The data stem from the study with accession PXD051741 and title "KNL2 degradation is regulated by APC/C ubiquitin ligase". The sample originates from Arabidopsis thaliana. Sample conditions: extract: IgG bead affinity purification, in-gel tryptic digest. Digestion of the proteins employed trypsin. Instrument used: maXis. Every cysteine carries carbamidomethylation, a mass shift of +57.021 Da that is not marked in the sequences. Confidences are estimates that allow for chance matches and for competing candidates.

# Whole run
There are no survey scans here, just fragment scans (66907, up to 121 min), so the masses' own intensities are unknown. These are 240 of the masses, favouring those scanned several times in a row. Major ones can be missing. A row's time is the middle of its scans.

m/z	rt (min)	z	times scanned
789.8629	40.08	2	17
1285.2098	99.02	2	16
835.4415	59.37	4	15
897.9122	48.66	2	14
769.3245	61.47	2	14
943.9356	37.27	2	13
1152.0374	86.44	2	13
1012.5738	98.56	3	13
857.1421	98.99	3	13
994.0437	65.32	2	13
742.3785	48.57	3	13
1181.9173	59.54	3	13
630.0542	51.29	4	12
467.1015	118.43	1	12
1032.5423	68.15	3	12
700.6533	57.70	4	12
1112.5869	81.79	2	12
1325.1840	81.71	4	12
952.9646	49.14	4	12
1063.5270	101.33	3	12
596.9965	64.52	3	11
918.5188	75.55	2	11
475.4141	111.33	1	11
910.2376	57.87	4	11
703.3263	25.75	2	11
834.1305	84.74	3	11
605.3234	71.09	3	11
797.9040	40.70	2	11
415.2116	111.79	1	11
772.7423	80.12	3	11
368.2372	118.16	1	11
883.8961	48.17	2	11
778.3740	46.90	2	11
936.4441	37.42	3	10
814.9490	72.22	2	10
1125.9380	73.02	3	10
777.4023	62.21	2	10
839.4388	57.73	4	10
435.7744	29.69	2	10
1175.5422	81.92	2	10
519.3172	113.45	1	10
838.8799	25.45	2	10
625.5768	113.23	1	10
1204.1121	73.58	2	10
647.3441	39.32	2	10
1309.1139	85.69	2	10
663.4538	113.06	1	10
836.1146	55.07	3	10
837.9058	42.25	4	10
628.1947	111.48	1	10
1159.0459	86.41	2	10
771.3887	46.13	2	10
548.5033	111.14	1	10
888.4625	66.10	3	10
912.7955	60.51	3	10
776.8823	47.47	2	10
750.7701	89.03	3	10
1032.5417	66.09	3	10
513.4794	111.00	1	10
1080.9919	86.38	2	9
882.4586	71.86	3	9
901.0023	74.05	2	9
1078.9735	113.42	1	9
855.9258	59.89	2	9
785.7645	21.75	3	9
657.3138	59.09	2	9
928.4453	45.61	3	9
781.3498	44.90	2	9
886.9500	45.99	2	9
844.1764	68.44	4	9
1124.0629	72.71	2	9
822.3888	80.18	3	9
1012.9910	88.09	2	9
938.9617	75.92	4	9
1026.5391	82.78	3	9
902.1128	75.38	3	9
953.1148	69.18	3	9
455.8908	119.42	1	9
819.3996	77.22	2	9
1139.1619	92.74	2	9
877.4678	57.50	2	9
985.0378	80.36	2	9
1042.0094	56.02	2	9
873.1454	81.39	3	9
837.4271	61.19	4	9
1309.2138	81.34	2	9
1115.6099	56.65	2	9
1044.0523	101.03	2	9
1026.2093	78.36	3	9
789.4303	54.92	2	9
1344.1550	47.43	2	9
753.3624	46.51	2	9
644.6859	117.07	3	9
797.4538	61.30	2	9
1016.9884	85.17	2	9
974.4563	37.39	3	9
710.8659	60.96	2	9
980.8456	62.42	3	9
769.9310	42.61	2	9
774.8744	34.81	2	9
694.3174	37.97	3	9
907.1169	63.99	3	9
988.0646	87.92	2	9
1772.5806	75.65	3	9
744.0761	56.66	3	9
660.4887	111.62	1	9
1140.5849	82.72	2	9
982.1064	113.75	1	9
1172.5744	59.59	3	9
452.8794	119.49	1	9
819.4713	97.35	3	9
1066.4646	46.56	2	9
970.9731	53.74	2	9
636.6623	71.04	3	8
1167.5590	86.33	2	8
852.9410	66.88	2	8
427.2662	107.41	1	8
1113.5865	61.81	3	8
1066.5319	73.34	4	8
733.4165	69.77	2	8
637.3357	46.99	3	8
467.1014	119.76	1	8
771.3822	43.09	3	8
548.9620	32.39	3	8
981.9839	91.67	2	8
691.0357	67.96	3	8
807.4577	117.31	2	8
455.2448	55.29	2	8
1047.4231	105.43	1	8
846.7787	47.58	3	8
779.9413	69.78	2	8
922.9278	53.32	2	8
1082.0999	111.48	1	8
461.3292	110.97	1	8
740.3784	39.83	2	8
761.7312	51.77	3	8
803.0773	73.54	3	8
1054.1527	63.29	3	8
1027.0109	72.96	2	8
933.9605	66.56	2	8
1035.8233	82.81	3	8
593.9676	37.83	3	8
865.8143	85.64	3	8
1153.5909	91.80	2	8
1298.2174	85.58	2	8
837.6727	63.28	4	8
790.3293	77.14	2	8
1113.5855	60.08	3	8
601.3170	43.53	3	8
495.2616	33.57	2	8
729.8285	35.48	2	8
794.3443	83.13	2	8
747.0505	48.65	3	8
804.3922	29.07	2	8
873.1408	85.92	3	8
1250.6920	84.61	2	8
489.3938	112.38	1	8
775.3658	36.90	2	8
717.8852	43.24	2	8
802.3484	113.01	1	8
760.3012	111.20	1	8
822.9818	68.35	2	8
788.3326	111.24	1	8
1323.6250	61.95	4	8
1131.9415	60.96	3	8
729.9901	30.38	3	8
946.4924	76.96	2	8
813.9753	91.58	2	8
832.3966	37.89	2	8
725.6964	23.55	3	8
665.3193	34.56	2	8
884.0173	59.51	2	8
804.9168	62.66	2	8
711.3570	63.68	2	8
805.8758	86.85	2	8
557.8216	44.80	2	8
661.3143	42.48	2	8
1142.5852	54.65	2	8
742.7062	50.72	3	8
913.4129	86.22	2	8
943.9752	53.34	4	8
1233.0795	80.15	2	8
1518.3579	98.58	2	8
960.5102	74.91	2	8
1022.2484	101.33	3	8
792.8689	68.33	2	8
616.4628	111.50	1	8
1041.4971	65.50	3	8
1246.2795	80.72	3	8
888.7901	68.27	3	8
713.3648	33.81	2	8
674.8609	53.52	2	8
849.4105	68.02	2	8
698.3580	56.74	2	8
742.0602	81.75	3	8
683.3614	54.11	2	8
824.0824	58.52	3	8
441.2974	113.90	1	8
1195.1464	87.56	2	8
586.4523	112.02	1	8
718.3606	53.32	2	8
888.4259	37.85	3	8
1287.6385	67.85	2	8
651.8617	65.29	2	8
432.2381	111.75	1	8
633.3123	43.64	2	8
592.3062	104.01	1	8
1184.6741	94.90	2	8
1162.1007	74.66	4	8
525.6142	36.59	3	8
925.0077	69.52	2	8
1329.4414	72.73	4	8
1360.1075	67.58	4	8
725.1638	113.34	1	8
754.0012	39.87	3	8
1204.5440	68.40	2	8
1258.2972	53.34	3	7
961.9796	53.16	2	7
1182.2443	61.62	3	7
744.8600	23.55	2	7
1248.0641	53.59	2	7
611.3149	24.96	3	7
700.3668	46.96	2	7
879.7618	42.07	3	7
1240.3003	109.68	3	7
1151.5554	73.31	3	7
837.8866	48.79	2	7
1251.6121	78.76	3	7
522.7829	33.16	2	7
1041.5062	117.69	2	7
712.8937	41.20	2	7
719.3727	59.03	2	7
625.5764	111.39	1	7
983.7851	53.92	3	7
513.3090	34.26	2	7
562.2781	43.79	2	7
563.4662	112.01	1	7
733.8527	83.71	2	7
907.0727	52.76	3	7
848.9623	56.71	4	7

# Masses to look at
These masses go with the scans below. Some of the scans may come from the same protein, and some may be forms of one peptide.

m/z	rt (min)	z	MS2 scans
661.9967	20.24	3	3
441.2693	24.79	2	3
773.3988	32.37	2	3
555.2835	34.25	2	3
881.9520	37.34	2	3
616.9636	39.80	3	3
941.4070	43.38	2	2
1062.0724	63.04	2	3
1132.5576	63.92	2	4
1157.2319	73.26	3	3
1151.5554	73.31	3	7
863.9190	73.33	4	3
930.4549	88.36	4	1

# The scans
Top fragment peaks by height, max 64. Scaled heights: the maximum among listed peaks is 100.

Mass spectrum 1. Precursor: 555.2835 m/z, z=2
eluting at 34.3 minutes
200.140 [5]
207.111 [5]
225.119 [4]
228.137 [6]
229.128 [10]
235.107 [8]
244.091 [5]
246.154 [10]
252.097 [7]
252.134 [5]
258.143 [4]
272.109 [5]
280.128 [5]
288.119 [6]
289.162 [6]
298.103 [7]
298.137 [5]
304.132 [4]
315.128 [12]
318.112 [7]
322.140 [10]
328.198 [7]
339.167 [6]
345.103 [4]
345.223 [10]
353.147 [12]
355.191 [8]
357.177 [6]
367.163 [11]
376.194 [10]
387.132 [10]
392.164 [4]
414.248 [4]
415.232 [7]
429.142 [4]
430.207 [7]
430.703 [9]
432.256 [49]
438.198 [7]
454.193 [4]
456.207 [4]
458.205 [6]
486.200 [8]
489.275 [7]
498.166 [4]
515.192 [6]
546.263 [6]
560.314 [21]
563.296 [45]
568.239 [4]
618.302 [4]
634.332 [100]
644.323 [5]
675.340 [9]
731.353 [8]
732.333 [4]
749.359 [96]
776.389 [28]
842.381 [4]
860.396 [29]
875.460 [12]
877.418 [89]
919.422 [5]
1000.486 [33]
Call: AYVTDALSGGR
Confidence in the match: fairly high
Alternative assignments: none
From: Protein TIC110, chloroplastic (TIC110, Q8LPR9)
Peak identities: 207.11: a2, 235.11: b2, 289.16: y3, 376.19: y4, 489.28: y5, 560.31: y6, 675.34: y7, 776.39: y8, 875.46: y9

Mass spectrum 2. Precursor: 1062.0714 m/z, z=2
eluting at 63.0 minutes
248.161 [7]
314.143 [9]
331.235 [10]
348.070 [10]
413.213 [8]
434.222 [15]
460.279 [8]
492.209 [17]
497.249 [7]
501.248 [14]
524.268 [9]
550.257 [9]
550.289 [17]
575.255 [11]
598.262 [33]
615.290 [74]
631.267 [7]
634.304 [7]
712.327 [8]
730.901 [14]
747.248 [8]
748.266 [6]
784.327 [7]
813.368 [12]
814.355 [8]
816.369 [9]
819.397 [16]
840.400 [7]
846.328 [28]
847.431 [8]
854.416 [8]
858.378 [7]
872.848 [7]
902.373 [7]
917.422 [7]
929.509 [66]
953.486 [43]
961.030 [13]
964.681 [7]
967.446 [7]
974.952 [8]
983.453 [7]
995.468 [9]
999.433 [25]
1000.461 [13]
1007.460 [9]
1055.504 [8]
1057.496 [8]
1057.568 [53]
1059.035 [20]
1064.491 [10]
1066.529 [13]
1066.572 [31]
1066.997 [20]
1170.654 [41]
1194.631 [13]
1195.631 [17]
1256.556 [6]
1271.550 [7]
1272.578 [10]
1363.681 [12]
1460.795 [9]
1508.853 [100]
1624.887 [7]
Call: AMVQANPQILQPMLQELGK(+14.02)
Confidence in the match: very low
Alternative assignments: AMVQANPQILQPMLQE(+14.02)LGK, very low
The doubt is over which residue is modified.
From: Ubiquitin receptor RAD23d (RAD23D, Q84L30), if the peptide is right
Peak identities (top candidate): 314.14: int(QAN), 331.24: y3, 413.21: int(VQAN), 460.28: y4, 501.25: b5, 598.26: b6-NH3, 615.29: b6, 840.40: b8, 929.51: y8, 953.49: b9, 961.03: y17^2+, 1057.57: y9, 1066.57: b10, 1170.65: y10, 1194.63: b11, 1195.63: b11 13C, 1508.85: y13

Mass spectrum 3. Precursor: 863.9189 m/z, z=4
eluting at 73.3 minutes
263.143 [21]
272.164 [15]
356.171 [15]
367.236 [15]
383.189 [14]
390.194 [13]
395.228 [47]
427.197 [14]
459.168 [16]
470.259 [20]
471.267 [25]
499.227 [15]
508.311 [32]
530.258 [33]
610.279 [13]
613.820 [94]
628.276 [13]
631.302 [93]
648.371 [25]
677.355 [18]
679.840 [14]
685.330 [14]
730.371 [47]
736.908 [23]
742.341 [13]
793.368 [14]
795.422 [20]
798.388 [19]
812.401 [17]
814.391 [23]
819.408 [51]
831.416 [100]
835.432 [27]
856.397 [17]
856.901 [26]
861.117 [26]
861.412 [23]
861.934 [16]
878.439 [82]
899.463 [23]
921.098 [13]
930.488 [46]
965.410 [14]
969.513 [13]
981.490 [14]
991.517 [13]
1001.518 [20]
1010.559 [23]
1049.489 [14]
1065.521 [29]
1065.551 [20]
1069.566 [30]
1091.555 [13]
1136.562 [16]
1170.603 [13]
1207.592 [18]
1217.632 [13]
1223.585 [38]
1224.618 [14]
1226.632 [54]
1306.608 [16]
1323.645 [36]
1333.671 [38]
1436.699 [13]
Call: LINEPVEGEENVMEQLEAAMPQAVTVTPEER
Confidence in the match: fairly high
Alternative assignments: none
From: Ubiquitin receptor RAD23d (RAD23D, Q84L30)
Peak identities: 383.19: int(PVEG), 470.26: b4, 530.26: y4, 613.82: y11^2+, 631.30: y5, 648.37: b6-H2O, 730.37: y6, 795.42: b7, 814.39: y7-NH3, 831.42: y7, 930.49: y8, 981.49: b9, 1001.52: y9, 1065.52: y19^2+, 1226.63: y11, 1306.61: b12-NH3, 1323.65: b12

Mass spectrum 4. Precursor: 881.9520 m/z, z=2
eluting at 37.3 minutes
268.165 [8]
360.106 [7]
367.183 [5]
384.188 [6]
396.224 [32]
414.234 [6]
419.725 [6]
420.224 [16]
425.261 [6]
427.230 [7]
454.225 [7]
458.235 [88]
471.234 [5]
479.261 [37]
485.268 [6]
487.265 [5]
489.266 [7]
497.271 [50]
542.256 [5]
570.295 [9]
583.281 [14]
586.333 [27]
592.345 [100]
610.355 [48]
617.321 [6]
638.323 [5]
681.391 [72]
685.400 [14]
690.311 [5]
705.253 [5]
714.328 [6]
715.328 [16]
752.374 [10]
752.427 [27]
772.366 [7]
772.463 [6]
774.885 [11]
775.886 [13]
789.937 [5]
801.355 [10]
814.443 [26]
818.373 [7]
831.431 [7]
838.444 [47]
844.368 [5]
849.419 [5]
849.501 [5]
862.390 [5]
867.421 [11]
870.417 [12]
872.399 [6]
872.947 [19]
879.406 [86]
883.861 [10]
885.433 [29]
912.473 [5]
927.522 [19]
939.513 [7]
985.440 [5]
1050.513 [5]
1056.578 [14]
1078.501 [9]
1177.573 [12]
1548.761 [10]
Call: TLSGSNFEIEVKPADR
Confidence in the match: high
Alternative assignments: none
From: a variant or close relative of Ubiquitin receptor RAD23d (RAD23D, Q84L30)
Peak identities: 458.24: y4, 542.26: b6-H2O, 586.33: y5, 685.40: y6, 690.31: b7-NH3, 774.89: y14^2+, 814.44: y7, 818.37: b8-H2O, 831.43: y15^2+, 872.95: precursor-H2O^2+, 927.52: y8, 1050.51: a10, 1056.58: y9, 1078.50: b10, 1177.57: b11, 1548.76: y14

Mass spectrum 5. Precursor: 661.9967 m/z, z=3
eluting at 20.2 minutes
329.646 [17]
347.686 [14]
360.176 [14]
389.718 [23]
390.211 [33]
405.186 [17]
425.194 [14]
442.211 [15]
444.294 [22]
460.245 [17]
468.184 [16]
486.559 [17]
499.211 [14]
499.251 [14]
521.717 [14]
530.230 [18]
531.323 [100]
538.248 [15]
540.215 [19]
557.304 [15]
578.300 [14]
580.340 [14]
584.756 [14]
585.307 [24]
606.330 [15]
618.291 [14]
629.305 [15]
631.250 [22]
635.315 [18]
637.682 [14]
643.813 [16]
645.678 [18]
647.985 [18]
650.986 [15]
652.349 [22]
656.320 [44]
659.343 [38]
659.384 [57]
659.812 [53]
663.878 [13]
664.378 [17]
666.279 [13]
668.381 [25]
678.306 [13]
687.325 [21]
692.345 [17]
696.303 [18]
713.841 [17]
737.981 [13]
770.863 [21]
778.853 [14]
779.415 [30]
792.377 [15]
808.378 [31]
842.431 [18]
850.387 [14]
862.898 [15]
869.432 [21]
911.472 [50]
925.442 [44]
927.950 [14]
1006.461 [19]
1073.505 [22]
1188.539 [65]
Call: GTGQRPSGQGFDQHSAVVR
Confidence in the match: fairly high
Alternative assignments: none
From: Btz domain-containing protein (C24_LOCUS1577, A0A5S9UHV7)
Peak identities: 389.72: y7-H2O^2+, 390.21: y7-NH3^2+, 444.29: y4, 468.18: int(DQHS), 531.32: y5, 656.32: precursor-NH3^3+, 668.38: y6, 770.86: b15^2+, 779.42: y7-NH3, 869.43: b9, 911.47: y8, 1073.51: b11, 1188.54: b12

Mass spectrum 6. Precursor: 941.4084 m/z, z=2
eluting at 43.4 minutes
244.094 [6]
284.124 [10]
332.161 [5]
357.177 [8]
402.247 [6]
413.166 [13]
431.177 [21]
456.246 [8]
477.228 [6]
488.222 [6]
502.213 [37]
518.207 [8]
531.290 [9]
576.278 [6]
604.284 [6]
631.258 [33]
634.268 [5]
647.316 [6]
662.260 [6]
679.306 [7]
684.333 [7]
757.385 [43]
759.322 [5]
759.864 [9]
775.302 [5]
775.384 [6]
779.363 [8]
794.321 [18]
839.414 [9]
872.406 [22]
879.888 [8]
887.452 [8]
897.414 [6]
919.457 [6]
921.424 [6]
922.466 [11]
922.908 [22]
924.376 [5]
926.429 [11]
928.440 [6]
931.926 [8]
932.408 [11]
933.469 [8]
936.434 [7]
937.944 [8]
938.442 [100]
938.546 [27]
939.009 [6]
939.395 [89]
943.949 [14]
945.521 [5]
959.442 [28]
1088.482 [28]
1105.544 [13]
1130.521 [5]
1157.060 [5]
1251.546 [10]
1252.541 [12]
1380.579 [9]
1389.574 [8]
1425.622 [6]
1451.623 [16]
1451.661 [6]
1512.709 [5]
Call: (+42.01)-ATSEAEYESDPEELNR
Confidence in the match: fairly high
Alternative assignments: none
From: Btz domain-containing protein (C24_LOCUS1577, A0A5S9UHV7)
Peak identities: 284.12: b3-H2O, 357.18: int(ELN), 402.25: y3, 413.17: b4-H2O, 431.18: b4, 502.21: b5, 531.29: y4, 631.26: b6, 757.39: y6, 794.32: b7, 872.41: y7, 932.41: precursor-H2O^2+, 959.44: y8, 1088.48: y9, 1251.55: y10, 1252.54: y10 13C, 1380.58: y11, 1451.62: y12

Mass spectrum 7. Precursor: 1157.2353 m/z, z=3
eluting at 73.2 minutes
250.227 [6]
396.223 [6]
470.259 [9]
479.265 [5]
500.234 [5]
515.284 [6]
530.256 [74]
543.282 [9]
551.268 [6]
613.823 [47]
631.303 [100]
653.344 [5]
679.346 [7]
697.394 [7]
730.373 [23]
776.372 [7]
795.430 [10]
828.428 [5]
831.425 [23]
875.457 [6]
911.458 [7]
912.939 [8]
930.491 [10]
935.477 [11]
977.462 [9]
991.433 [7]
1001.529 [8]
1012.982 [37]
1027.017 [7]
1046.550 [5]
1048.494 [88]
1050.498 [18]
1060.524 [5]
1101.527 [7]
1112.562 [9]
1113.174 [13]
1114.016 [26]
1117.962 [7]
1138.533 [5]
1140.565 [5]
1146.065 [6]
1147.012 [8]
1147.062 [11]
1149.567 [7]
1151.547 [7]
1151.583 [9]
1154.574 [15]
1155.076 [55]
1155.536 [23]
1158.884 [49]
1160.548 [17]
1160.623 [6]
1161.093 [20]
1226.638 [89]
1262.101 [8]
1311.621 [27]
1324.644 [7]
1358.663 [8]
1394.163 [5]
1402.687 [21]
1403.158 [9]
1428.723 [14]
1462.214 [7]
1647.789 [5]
Call: LINEPVEGEENVM(+15.99)EQLEAAMPQAVTVTPEER via the M+1 peak
Confidence in the match: low
Alternative assignments: LINEPVEGEENVMEQLEAAM(+15.99)PQAVTVTPEER via the M+1 peak, low
The doubt is over which residue is modified.
From: Ubiquitin receptor RAD23d (RAD23D, Q84L30)
Peak identities (top candidate): 396.22: int(PQAV), 470.26: b4, 500.23: int(EQLE), 530.26: y4, 613.82: y11^2+, 631.30: y5, 679.35: y12^2+, 730.37: y6, 795.43: b7, 831.43: y7, 930.49: y8, 935.48: y17^2+, 1001.53: y9, 1112.56: y10-NH3, 1226.64: y11, 1428.72: y13

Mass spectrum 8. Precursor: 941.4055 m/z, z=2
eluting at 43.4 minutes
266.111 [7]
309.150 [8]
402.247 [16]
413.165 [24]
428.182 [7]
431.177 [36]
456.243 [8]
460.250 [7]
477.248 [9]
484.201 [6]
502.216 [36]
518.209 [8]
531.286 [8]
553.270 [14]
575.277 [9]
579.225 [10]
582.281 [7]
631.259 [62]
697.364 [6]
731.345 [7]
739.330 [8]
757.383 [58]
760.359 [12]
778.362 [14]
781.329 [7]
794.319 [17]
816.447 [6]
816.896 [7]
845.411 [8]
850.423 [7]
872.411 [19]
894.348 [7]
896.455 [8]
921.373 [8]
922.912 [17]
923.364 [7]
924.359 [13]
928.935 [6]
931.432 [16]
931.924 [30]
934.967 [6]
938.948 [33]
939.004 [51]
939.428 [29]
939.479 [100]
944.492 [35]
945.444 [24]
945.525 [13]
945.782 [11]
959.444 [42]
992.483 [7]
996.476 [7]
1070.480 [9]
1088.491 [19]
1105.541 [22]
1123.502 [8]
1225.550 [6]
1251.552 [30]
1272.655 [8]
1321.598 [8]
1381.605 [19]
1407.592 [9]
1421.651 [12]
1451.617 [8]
Same precursor as scan 6 and at about the same time. The peaks in common include that scan's y3, y4, y6, y7, y8, y9, y10 and y12.
Call: (+42.01)-ATSEAEYESDPEELNR
Confidence in the match: high
Alternative assignments: none
From: Btz domain-containing protein (C24_LOCUS1577, A0A5S9UHV7)
Peak identities: 402.25: y3, 413.17: b4-H2O, 431.18: b4, 484.20: b5-H2O, 502.22: b5, 531.29: y4, 631.26: b6, 757.38: y6, 794.32: b7, 872.41: y7, 923.36: b8, 959.44: y8, 1070.48: y9-H2O, 1088.49: y9, 1251.55: y10, 1451.62: y12

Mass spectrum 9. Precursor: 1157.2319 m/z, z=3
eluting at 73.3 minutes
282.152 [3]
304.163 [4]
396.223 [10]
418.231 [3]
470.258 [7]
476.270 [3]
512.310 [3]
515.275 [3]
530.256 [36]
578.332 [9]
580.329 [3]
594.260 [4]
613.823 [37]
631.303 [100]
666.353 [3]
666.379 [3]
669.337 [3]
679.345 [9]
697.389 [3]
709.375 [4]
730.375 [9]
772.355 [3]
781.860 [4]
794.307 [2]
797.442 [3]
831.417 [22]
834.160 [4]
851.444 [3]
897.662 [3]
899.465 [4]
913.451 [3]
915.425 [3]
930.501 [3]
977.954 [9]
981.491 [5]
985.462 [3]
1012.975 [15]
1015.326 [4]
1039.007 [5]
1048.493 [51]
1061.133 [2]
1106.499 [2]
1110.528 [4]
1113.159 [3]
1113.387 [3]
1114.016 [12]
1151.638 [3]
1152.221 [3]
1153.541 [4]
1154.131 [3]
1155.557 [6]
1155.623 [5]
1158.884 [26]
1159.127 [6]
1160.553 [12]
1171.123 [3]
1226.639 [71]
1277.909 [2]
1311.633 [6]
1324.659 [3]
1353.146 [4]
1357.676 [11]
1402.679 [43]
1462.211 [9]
Call: LINEPVEGEENVM(+15.99)EQLEAAMPQAVTVTPEER via the M+1 peak
Confidence in the match: medium
Alternative assignments: LINEPVEGEENVMEQLEAAM(+15.99)PQAVTVTPEER via the M+1 peak, very low
The doubt is over which residue is modified.
From: Ubiquitin receptor RAD23d (RAD23D, Q84L30)
Peak identities (top candidate): 304.16: y2, 396.22: int(PQAV), 470.26: b4, 530.26: y4, 613.82: y11^2+, 631.30: y5, 666.38: b6, 679.35: y12^2+, 730.38: y6, 831.42: y7, 913.45: y8-NH3, 930.50: y8, 981.49: b9, 1110.53: b10, 1226.64: y11, 1357.68: y12

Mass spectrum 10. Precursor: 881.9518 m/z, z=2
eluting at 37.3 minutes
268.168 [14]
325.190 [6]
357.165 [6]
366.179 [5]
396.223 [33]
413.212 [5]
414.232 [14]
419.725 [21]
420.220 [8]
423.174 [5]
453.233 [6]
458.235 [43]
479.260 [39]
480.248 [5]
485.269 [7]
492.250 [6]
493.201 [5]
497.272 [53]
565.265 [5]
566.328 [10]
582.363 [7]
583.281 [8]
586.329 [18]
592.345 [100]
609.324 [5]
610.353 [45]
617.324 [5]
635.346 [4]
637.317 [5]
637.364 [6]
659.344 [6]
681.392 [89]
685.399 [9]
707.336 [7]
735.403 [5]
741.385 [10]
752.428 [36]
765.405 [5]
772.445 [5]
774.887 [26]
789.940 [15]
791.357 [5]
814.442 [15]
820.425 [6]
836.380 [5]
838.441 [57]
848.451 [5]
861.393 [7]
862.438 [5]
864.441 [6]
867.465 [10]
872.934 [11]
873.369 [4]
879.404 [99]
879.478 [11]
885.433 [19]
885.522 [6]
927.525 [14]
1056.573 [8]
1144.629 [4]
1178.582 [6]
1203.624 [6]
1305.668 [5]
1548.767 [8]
The same precursor as scan 4 and at about the same time. Shared peaks include that scan's y4, y5, y6, y7, y8, y9, y14 and y14^2+.
Call: TLSGSNFEIEVKPADR
Confidence in the match: high
Alternative assignments: none
From: a variant or close relative of Ubiquitin receptor RAD23d (RAD23D, Q84L30)
Peak identities: 458.24: y4, 586.33: y5, 659.34: y11^2+, 685.40: y6, 707.34: b7, 774.89: y14^2+, 814.44: y7, 836.38: b8, 927.53: y8, 1056.57: y9, 1305.67: b12, 1548.77: y14

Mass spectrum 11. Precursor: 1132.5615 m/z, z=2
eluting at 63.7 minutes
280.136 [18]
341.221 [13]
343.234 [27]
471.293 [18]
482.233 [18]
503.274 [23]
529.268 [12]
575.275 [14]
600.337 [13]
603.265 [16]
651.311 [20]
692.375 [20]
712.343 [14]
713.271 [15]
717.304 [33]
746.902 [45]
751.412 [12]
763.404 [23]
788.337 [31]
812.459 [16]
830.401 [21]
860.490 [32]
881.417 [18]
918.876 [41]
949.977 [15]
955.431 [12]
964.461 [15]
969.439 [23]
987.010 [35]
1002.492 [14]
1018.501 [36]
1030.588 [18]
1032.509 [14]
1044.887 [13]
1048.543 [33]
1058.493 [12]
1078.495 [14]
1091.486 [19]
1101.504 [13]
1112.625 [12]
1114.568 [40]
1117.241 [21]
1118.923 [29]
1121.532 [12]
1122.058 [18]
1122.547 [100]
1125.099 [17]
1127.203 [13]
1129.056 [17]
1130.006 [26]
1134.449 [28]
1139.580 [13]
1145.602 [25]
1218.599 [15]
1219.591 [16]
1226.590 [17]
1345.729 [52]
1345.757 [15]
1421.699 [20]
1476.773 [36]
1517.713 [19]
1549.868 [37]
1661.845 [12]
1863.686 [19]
Call: SVEEASNAMSLDGIIFEGAPVK
Confidence in the match: high
Alternative assignments: none
From: Splicing factor U2af large subunit A (U2AF65A, O23212)
Peak identities: 343.23: y3, 471.29: y5, 600.34: y6, 603.27: b6, 717.30: b7, 788.34: b8, 860.49: y8, 1030.59: y10, 1101.50: b11-H2O, 1145.60: y11, 1345.73: y13, 1476.77: y14, 1517.71: b15, 1661.85: y16

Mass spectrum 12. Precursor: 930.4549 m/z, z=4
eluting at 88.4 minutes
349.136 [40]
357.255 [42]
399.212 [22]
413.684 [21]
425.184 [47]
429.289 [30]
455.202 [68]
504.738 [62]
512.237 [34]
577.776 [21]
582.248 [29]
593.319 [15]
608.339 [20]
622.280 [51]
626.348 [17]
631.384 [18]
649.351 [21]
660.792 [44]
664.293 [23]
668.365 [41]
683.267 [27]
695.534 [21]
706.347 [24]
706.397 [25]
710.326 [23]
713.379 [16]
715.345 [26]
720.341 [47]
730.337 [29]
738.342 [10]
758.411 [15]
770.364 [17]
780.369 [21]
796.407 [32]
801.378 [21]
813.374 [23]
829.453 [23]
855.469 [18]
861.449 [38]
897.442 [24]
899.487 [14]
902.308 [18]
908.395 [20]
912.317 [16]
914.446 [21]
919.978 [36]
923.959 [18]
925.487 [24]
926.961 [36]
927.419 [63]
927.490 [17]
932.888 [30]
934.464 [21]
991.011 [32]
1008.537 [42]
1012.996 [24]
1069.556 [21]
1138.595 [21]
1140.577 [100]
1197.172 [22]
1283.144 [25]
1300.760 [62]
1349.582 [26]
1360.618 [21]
Call: HHEFQFTVQDGIDAIEEVIYHIETYDVTTIR
Confidence in the match: low
Alternative assignments: none
From: Asparagine synthetase [glutamine-hydrolyzing] 2 (ASN2, Q9LV77), if the peptide is right
Peak identities: 413.68: b6^2+, 455.20: b7-H2O^2+, 504.74: b8-H2O^2+, 577.78: b9^2+, 720.34: b12^2+, 813.37: b14^2+, 927.42: b7, 991.01: y16^2+, 1140.58: y19^2+, 1283.14: y22^2+

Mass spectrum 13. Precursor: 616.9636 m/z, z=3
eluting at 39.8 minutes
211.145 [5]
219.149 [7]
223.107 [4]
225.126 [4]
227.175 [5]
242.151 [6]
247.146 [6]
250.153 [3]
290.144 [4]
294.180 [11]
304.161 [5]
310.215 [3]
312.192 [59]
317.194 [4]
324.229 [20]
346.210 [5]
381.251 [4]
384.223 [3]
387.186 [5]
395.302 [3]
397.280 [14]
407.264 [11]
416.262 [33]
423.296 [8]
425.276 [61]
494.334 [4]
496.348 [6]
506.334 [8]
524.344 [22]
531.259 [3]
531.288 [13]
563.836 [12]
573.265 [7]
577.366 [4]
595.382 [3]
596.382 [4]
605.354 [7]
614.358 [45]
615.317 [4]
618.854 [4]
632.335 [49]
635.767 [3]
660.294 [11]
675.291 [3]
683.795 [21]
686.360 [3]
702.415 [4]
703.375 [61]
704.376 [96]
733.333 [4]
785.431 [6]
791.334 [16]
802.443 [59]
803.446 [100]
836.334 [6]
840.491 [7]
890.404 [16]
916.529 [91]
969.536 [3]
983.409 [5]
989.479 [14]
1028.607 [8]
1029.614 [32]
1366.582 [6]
Call: LQAAVPTGGAFYMHDDR
Confidence in the match: fairly high
Alternative assignments: none
From: Btz domain-containing protein (C24_LOCUS1577, A0A5S9UHV7)
Peak identities: 225.13: b2-NH3, 242.15: b2, 290.14: y2, 384.22: b4, 675.29: y12-NH3^2+, 683.80: y12^2+, 733.33: y13^2+, 836.33: y6, 983.41: y7, 1366.58: y12

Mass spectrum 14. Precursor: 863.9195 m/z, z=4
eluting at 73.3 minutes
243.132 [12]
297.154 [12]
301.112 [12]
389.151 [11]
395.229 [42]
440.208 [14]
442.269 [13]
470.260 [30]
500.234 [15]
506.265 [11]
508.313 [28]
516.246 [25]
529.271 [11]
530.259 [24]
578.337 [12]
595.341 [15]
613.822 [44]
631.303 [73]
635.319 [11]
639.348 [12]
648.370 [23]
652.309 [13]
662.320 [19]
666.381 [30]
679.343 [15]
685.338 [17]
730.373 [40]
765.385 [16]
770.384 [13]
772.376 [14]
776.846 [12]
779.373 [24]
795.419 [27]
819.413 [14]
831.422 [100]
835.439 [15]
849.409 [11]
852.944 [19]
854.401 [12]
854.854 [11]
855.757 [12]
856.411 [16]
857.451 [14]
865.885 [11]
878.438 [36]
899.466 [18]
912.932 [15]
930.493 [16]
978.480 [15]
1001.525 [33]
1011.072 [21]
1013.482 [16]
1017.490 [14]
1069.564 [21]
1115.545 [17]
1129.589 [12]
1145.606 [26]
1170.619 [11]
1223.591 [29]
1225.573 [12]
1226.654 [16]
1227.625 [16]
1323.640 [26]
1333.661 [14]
Same precursor as scan 3 and at about the same time. Shared peaks include scan 3's b12, y4, y5, y6, y7, y8, y9 and y11^2+.
Call: LINEPVEGEENVMEQLEAAMPQAVTVTPEER
Confidence in the match: fairly high
Alternative assignments: none
From: Ubiquitin receptor RAD23d (RAD23D, Q84L30)
Peak identities: 297.15: int(PQA), 389.15: int(MEQ), 442.27: a4, 470.26: b4, 500.23: int(EQLE), 530.26: y4, 613.82: y11^2+, 631.30: y5, 648.37: b6-H2O, 666.38: b6, 679.34: y12^2+, 730.37: y6, 795.42: b7, 831.42: y7, 930.49: y8, 1001.53: y9, 1129.59: y10, 1323.64: b12

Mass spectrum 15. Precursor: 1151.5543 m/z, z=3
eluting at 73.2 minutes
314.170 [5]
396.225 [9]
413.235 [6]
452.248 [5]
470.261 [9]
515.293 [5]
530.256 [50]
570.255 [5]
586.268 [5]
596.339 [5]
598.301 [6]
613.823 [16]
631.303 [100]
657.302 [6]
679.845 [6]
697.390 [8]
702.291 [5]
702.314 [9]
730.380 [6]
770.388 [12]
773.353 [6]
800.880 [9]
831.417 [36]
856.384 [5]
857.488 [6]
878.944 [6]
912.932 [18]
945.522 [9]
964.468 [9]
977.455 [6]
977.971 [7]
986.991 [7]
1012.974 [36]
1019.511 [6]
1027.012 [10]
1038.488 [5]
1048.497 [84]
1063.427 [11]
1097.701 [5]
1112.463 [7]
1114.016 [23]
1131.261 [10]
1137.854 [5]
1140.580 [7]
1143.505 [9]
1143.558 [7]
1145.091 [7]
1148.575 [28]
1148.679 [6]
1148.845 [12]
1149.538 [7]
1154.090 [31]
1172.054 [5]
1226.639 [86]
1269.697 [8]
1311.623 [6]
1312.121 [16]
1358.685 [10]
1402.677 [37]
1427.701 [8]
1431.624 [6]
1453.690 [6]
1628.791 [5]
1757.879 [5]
Same neutral mass as scan 3, at another charge and at about the same time. The peaks in common include scan 3's b4, y4, y5, y6, y7, y11 and y11^2+.
Call: LINEPVEGEENVMEQLEAAMPQAVTVTPEER
Confidence in the match: fairly high
Alternative assignments: none
From: Ubiquitin receptor RAD23d (RAD23D, Q84L30)
Peak identities: 314.17: int(LEA), 396.23: int(PQAV), 452.25: b4-H2O, 470.26: b4, 530.26: y4, 596.34: int(PQAVTV), 613.82: y11^2+, 631.30: y5, 730.38: y6, 831.42: y7, 964.47: b9-NH3, 1172.05: y21^2+, 1226.64: y11, 1628.79: y15

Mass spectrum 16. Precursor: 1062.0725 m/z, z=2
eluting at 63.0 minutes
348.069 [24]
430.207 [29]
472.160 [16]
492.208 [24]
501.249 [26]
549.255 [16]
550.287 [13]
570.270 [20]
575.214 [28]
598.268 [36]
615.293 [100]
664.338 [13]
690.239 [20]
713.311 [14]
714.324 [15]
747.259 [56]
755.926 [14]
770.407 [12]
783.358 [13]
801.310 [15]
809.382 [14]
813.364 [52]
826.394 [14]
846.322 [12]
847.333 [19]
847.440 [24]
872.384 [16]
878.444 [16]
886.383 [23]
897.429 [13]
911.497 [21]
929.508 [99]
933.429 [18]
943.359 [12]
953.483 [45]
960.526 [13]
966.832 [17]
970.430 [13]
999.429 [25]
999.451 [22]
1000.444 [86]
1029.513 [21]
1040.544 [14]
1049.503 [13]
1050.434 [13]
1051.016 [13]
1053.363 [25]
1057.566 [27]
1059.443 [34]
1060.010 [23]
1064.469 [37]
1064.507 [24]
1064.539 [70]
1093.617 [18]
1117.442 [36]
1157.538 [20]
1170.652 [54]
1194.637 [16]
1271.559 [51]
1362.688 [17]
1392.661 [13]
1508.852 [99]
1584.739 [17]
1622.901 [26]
Call: AMVQANPQILQPMLQE(+14.02)LGK
Confidence in the match: very low
Alternative assignments: none
From: Ubiquitin receptor RAD23d (RAD23D, Q84L30), if the peptide is right
Peak identities: 430.21: b4, 501.25: b5, 598.27: b6-NH3, 615.29: b6, 911.50: y16^2+, 929.51: y8, 953.48: b9, 1040.54: y9-NH3, 1057.57: y9, 1170.65: y10, 1194.64: b11, 1508.85: y13, 1622.90: y14

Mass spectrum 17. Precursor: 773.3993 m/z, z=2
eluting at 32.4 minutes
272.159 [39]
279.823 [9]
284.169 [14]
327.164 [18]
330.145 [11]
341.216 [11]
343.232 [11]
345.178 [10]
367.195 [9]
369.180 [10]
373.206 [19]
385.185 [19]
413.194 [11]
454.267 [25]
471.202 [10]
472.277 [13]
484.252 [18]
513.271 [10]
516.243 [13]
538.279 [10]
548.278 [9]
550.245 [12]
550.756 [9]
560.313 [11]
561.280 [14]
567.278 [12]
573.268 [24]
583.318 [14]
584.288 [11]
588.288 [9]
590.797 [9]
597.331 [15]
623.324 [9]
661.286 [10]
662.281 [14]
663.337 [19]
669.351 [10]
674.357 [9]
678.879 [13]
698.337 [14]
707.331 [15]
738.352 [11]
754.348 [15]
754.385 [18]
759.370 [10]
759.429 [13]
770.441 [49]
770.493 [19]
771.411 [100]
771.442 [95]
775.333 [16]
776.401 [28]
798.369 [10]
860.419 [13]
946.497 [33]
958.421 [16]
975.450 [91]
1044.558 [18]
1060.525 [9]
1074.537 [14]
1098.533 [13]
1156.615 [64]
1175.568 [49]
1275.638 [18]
Call: TVAVTVN(+0.98)GEIYNHK
Confidence in the match: high
Alternative assignments: none
From: Asparagine synthetase [glutamine-hydrolyzing] 2 (ASN2, Q9LV77)
Peak identities: 272.16: b3, 284.17: y2, 454.27: b5-H2O, 472.28: b5, 561.28: y4, 588.29: y10^2+, 669.35: b7-NH3, 674.36: y5, 860.42: y7, 958.42: y8-NH3, 975.45: y8, 1074.54: y9, 1175.57: y10

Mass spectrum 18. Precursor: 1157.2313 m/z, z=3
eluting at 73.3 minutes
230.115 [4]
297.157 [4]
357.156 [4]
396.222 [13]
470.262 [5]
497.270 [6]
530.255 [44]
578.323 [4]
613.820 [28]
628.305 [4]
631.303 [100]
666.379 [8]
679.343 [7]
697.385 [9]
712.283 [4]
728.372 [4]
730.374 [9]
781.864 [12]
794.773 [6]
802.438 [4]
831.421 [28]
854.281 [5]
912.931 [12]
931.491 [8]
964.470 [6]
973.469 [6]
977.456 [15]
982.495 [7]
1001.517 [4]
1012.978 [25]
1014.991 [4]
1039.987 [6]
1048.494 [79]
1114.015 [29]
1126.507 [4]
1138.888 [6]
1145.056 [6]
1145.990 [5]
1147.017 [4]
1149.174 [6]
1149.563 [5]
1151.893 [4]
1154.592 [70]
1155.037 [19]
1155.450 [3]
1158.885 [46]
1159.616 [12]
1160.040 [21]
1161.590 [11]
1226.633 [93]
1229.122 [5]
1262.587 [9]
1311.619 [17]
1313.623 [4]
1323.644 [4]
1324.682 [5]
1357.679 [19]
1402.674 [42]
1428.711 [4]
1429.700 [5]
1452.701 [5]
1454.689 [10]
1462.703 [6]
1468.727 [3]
Call: LINEPVEGEENVMEQLEAAM(+15.99)PQAVTVTPEER via the M+1 peak
Confidence in the match: low
Alternative assignments: LINEPVEGEENVM(+15.99)EQLEAAMPQAVTVTPEER via the M+1 peak, low
The doubt is over which residue is modified.
From: Ubiquitin receptor RAD23d (RAD23D, Q84L30)
Peak identities (top candidate): 297.16: int(PQA), 396.22: int(PQAV), 470.26: b4, 497.27: int(PQAVT), 530.26: y4, 613.82: y11^2+, 631.30: y5, 666.38: b6, 730.37: y6, 831.42: y7, 964.47: b9-NH3, 1001.52: y9, 1226.63: y11, 1323.64: b12, 1454.69: b13

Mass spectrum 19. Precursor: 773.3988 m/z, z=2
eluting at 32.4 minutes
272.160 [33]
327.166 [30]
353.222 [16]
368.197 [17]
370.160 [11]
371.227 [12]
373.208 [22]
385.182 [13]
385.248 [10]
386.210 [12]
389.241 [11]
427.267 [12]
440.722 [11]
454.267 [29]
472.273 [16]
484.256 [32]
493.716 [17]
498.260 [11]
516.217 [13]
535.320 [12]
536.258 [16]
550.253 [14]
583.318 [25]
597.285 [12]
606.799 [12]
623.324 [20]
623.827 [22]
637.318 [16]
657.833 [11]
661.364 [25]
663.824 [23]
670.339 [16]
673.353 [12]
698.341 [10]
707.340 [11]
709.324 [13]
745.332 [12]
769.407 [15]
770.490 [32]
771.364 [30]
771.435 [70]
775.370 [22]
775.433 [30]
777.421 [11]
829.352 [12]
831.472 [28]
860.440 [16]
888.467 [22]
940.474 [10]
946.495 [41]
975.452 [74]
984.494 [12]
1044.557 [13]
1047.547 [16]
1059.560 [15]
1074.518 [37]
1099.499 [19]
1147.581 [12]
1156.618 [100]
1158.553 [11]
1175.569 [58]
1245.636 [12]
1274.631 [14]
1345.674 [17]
The same precursor as scan 17 and at about the same time. Shared peaks include scan 17's b3, b5, y8, y9 and y10.
Call: TVAVTVN(+0.98)GEIYNHK
Confidence in the match: medium
Alternative assignments: TVAVTVNGEIYN(+0.98)HK, very low
The doubt is over which residue is modified.
From: Asparagine synthetase [glutamine-hydrolyzing] 2 (ASN2, Q9LV77)
Peak identities (top candidate): 272.16: b3, 353.22: b4-H2O, 371.23: b4, 454.27: b5-H2O, 472.27: b5, 673.35: y12^2+, 860.44: y7, 975.45: y8, 1074.52: y9, 1158.55: y10-NH3, 1175.57: y10, 1274.63: y11, 1345.67: y12

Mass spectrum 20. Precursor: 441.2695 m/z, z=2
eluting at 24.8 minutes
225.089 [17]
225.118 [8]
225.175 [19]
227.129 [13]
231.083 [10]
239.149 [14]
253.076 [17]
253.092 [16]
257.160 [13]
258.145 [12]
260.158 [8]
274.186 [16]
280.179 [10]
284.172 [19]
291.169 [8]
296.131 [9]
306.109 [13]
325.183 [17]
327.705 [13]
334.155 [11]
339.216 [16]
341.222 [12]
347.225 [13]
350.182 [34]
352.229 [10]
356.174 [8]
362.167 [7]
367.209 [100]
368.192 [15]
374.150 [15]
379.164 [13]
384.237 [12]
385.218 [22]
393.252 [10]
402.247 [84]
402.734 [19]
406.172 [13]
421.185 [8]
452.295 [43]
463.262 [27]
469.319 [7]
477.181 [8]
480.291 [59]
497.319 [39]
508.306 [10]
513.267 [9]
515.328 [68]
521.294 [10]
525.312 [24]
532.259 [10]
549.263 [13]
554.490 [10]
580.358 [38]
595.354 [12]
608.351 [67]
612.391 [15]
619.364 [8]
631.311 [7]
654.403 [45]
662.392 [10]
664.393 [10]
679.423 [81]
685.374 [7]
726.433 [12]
Call: QLVRTHK
Confidence in the match: medium
Alternative assignments: none
From: very-long-chain 3-oxoacyl-CoA synthase (AT9943_LOCUS13404, A0A7G2ES50), if the peptide is right
Peak identities: 284.17: y2, 291.17: b5-NH3^2+, 341.22: b3, 367.21: y3-H2O, 368.19: y3-NH3, 385.22: y3, 480.29: b4-NH3, 497.32: b4, 580.36: b5-H2O

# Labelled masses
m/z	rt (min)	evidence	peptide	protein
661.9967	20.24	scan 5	GTGQRPSGQGFDQHSAVVR	Btz domain-containing protein (A0A5S9UHV7)
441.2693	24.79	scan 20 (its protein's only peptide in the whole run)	QLVRTHK (uncertain)	very-long-chain 3-oxoacyl-CoA synthase (A0A7G2ES50), if the peptide is right (rests on one peptide)
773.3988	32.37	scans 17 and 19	TVAVTVN(+0.98)GEIYNHK	ASN2
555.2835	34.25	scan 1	AYVTDALSGGR	TIC110
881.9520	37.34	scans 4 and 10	TLSGSNFEIEVKPADR	a variant or close relative of RAD23D
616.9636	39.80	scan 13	LQAAVPTGGAFYMHDDR	Btz domain-containing protein (A0A5S9UHV7)
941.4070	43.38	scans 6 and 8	(+42.01)-ATSEAEYESDPEELNR	Btz domain-containing protein (A0A5S9UHV7)
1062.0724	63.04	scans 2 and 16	AMVQANPQILQPMLQE(+14.02)LGK (only a guess)	RAD23D, if the peptide is right
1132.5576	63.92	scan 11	SVEEASNAMSLDGIIFEGAPVK	U2AF65A
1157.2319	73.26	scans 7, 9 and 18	LINEPVEGEENVM(+15.99)EQLEAAMPQAVTVTPEER via the M+1 peak (site uncertain)	RAD23D
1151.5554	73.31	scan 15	LINEPVEGEENVMEQLEAAMPQAVTVTPEER	RAD23D
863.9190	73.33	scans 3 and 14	LINEPVEGEENVMEQLEAAMPQAVTVTPEER	RAD23D
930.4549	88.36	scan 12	HHEFQFTVQDGIDAIEEVIYHIETYDVTTIR (uncertain)	ASN2, if the peptide is right

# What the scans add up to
- Scans 3, 4, 7, 9, 10, 14, 15 and 18: 2 peptides of Ubiquitin receptor RAD23d (RAD23D, Q84L30) or of its close relatives. Scans 2 and 16 may belong here too.
- Scans 5, 6, 8 and 13: 3 peptides of Btz domain-containing protein (C24_LOCUS1577, A0A5S9UHV7). These scans cover residues 2-17, 107-123 and 375-393 of its 619 residues.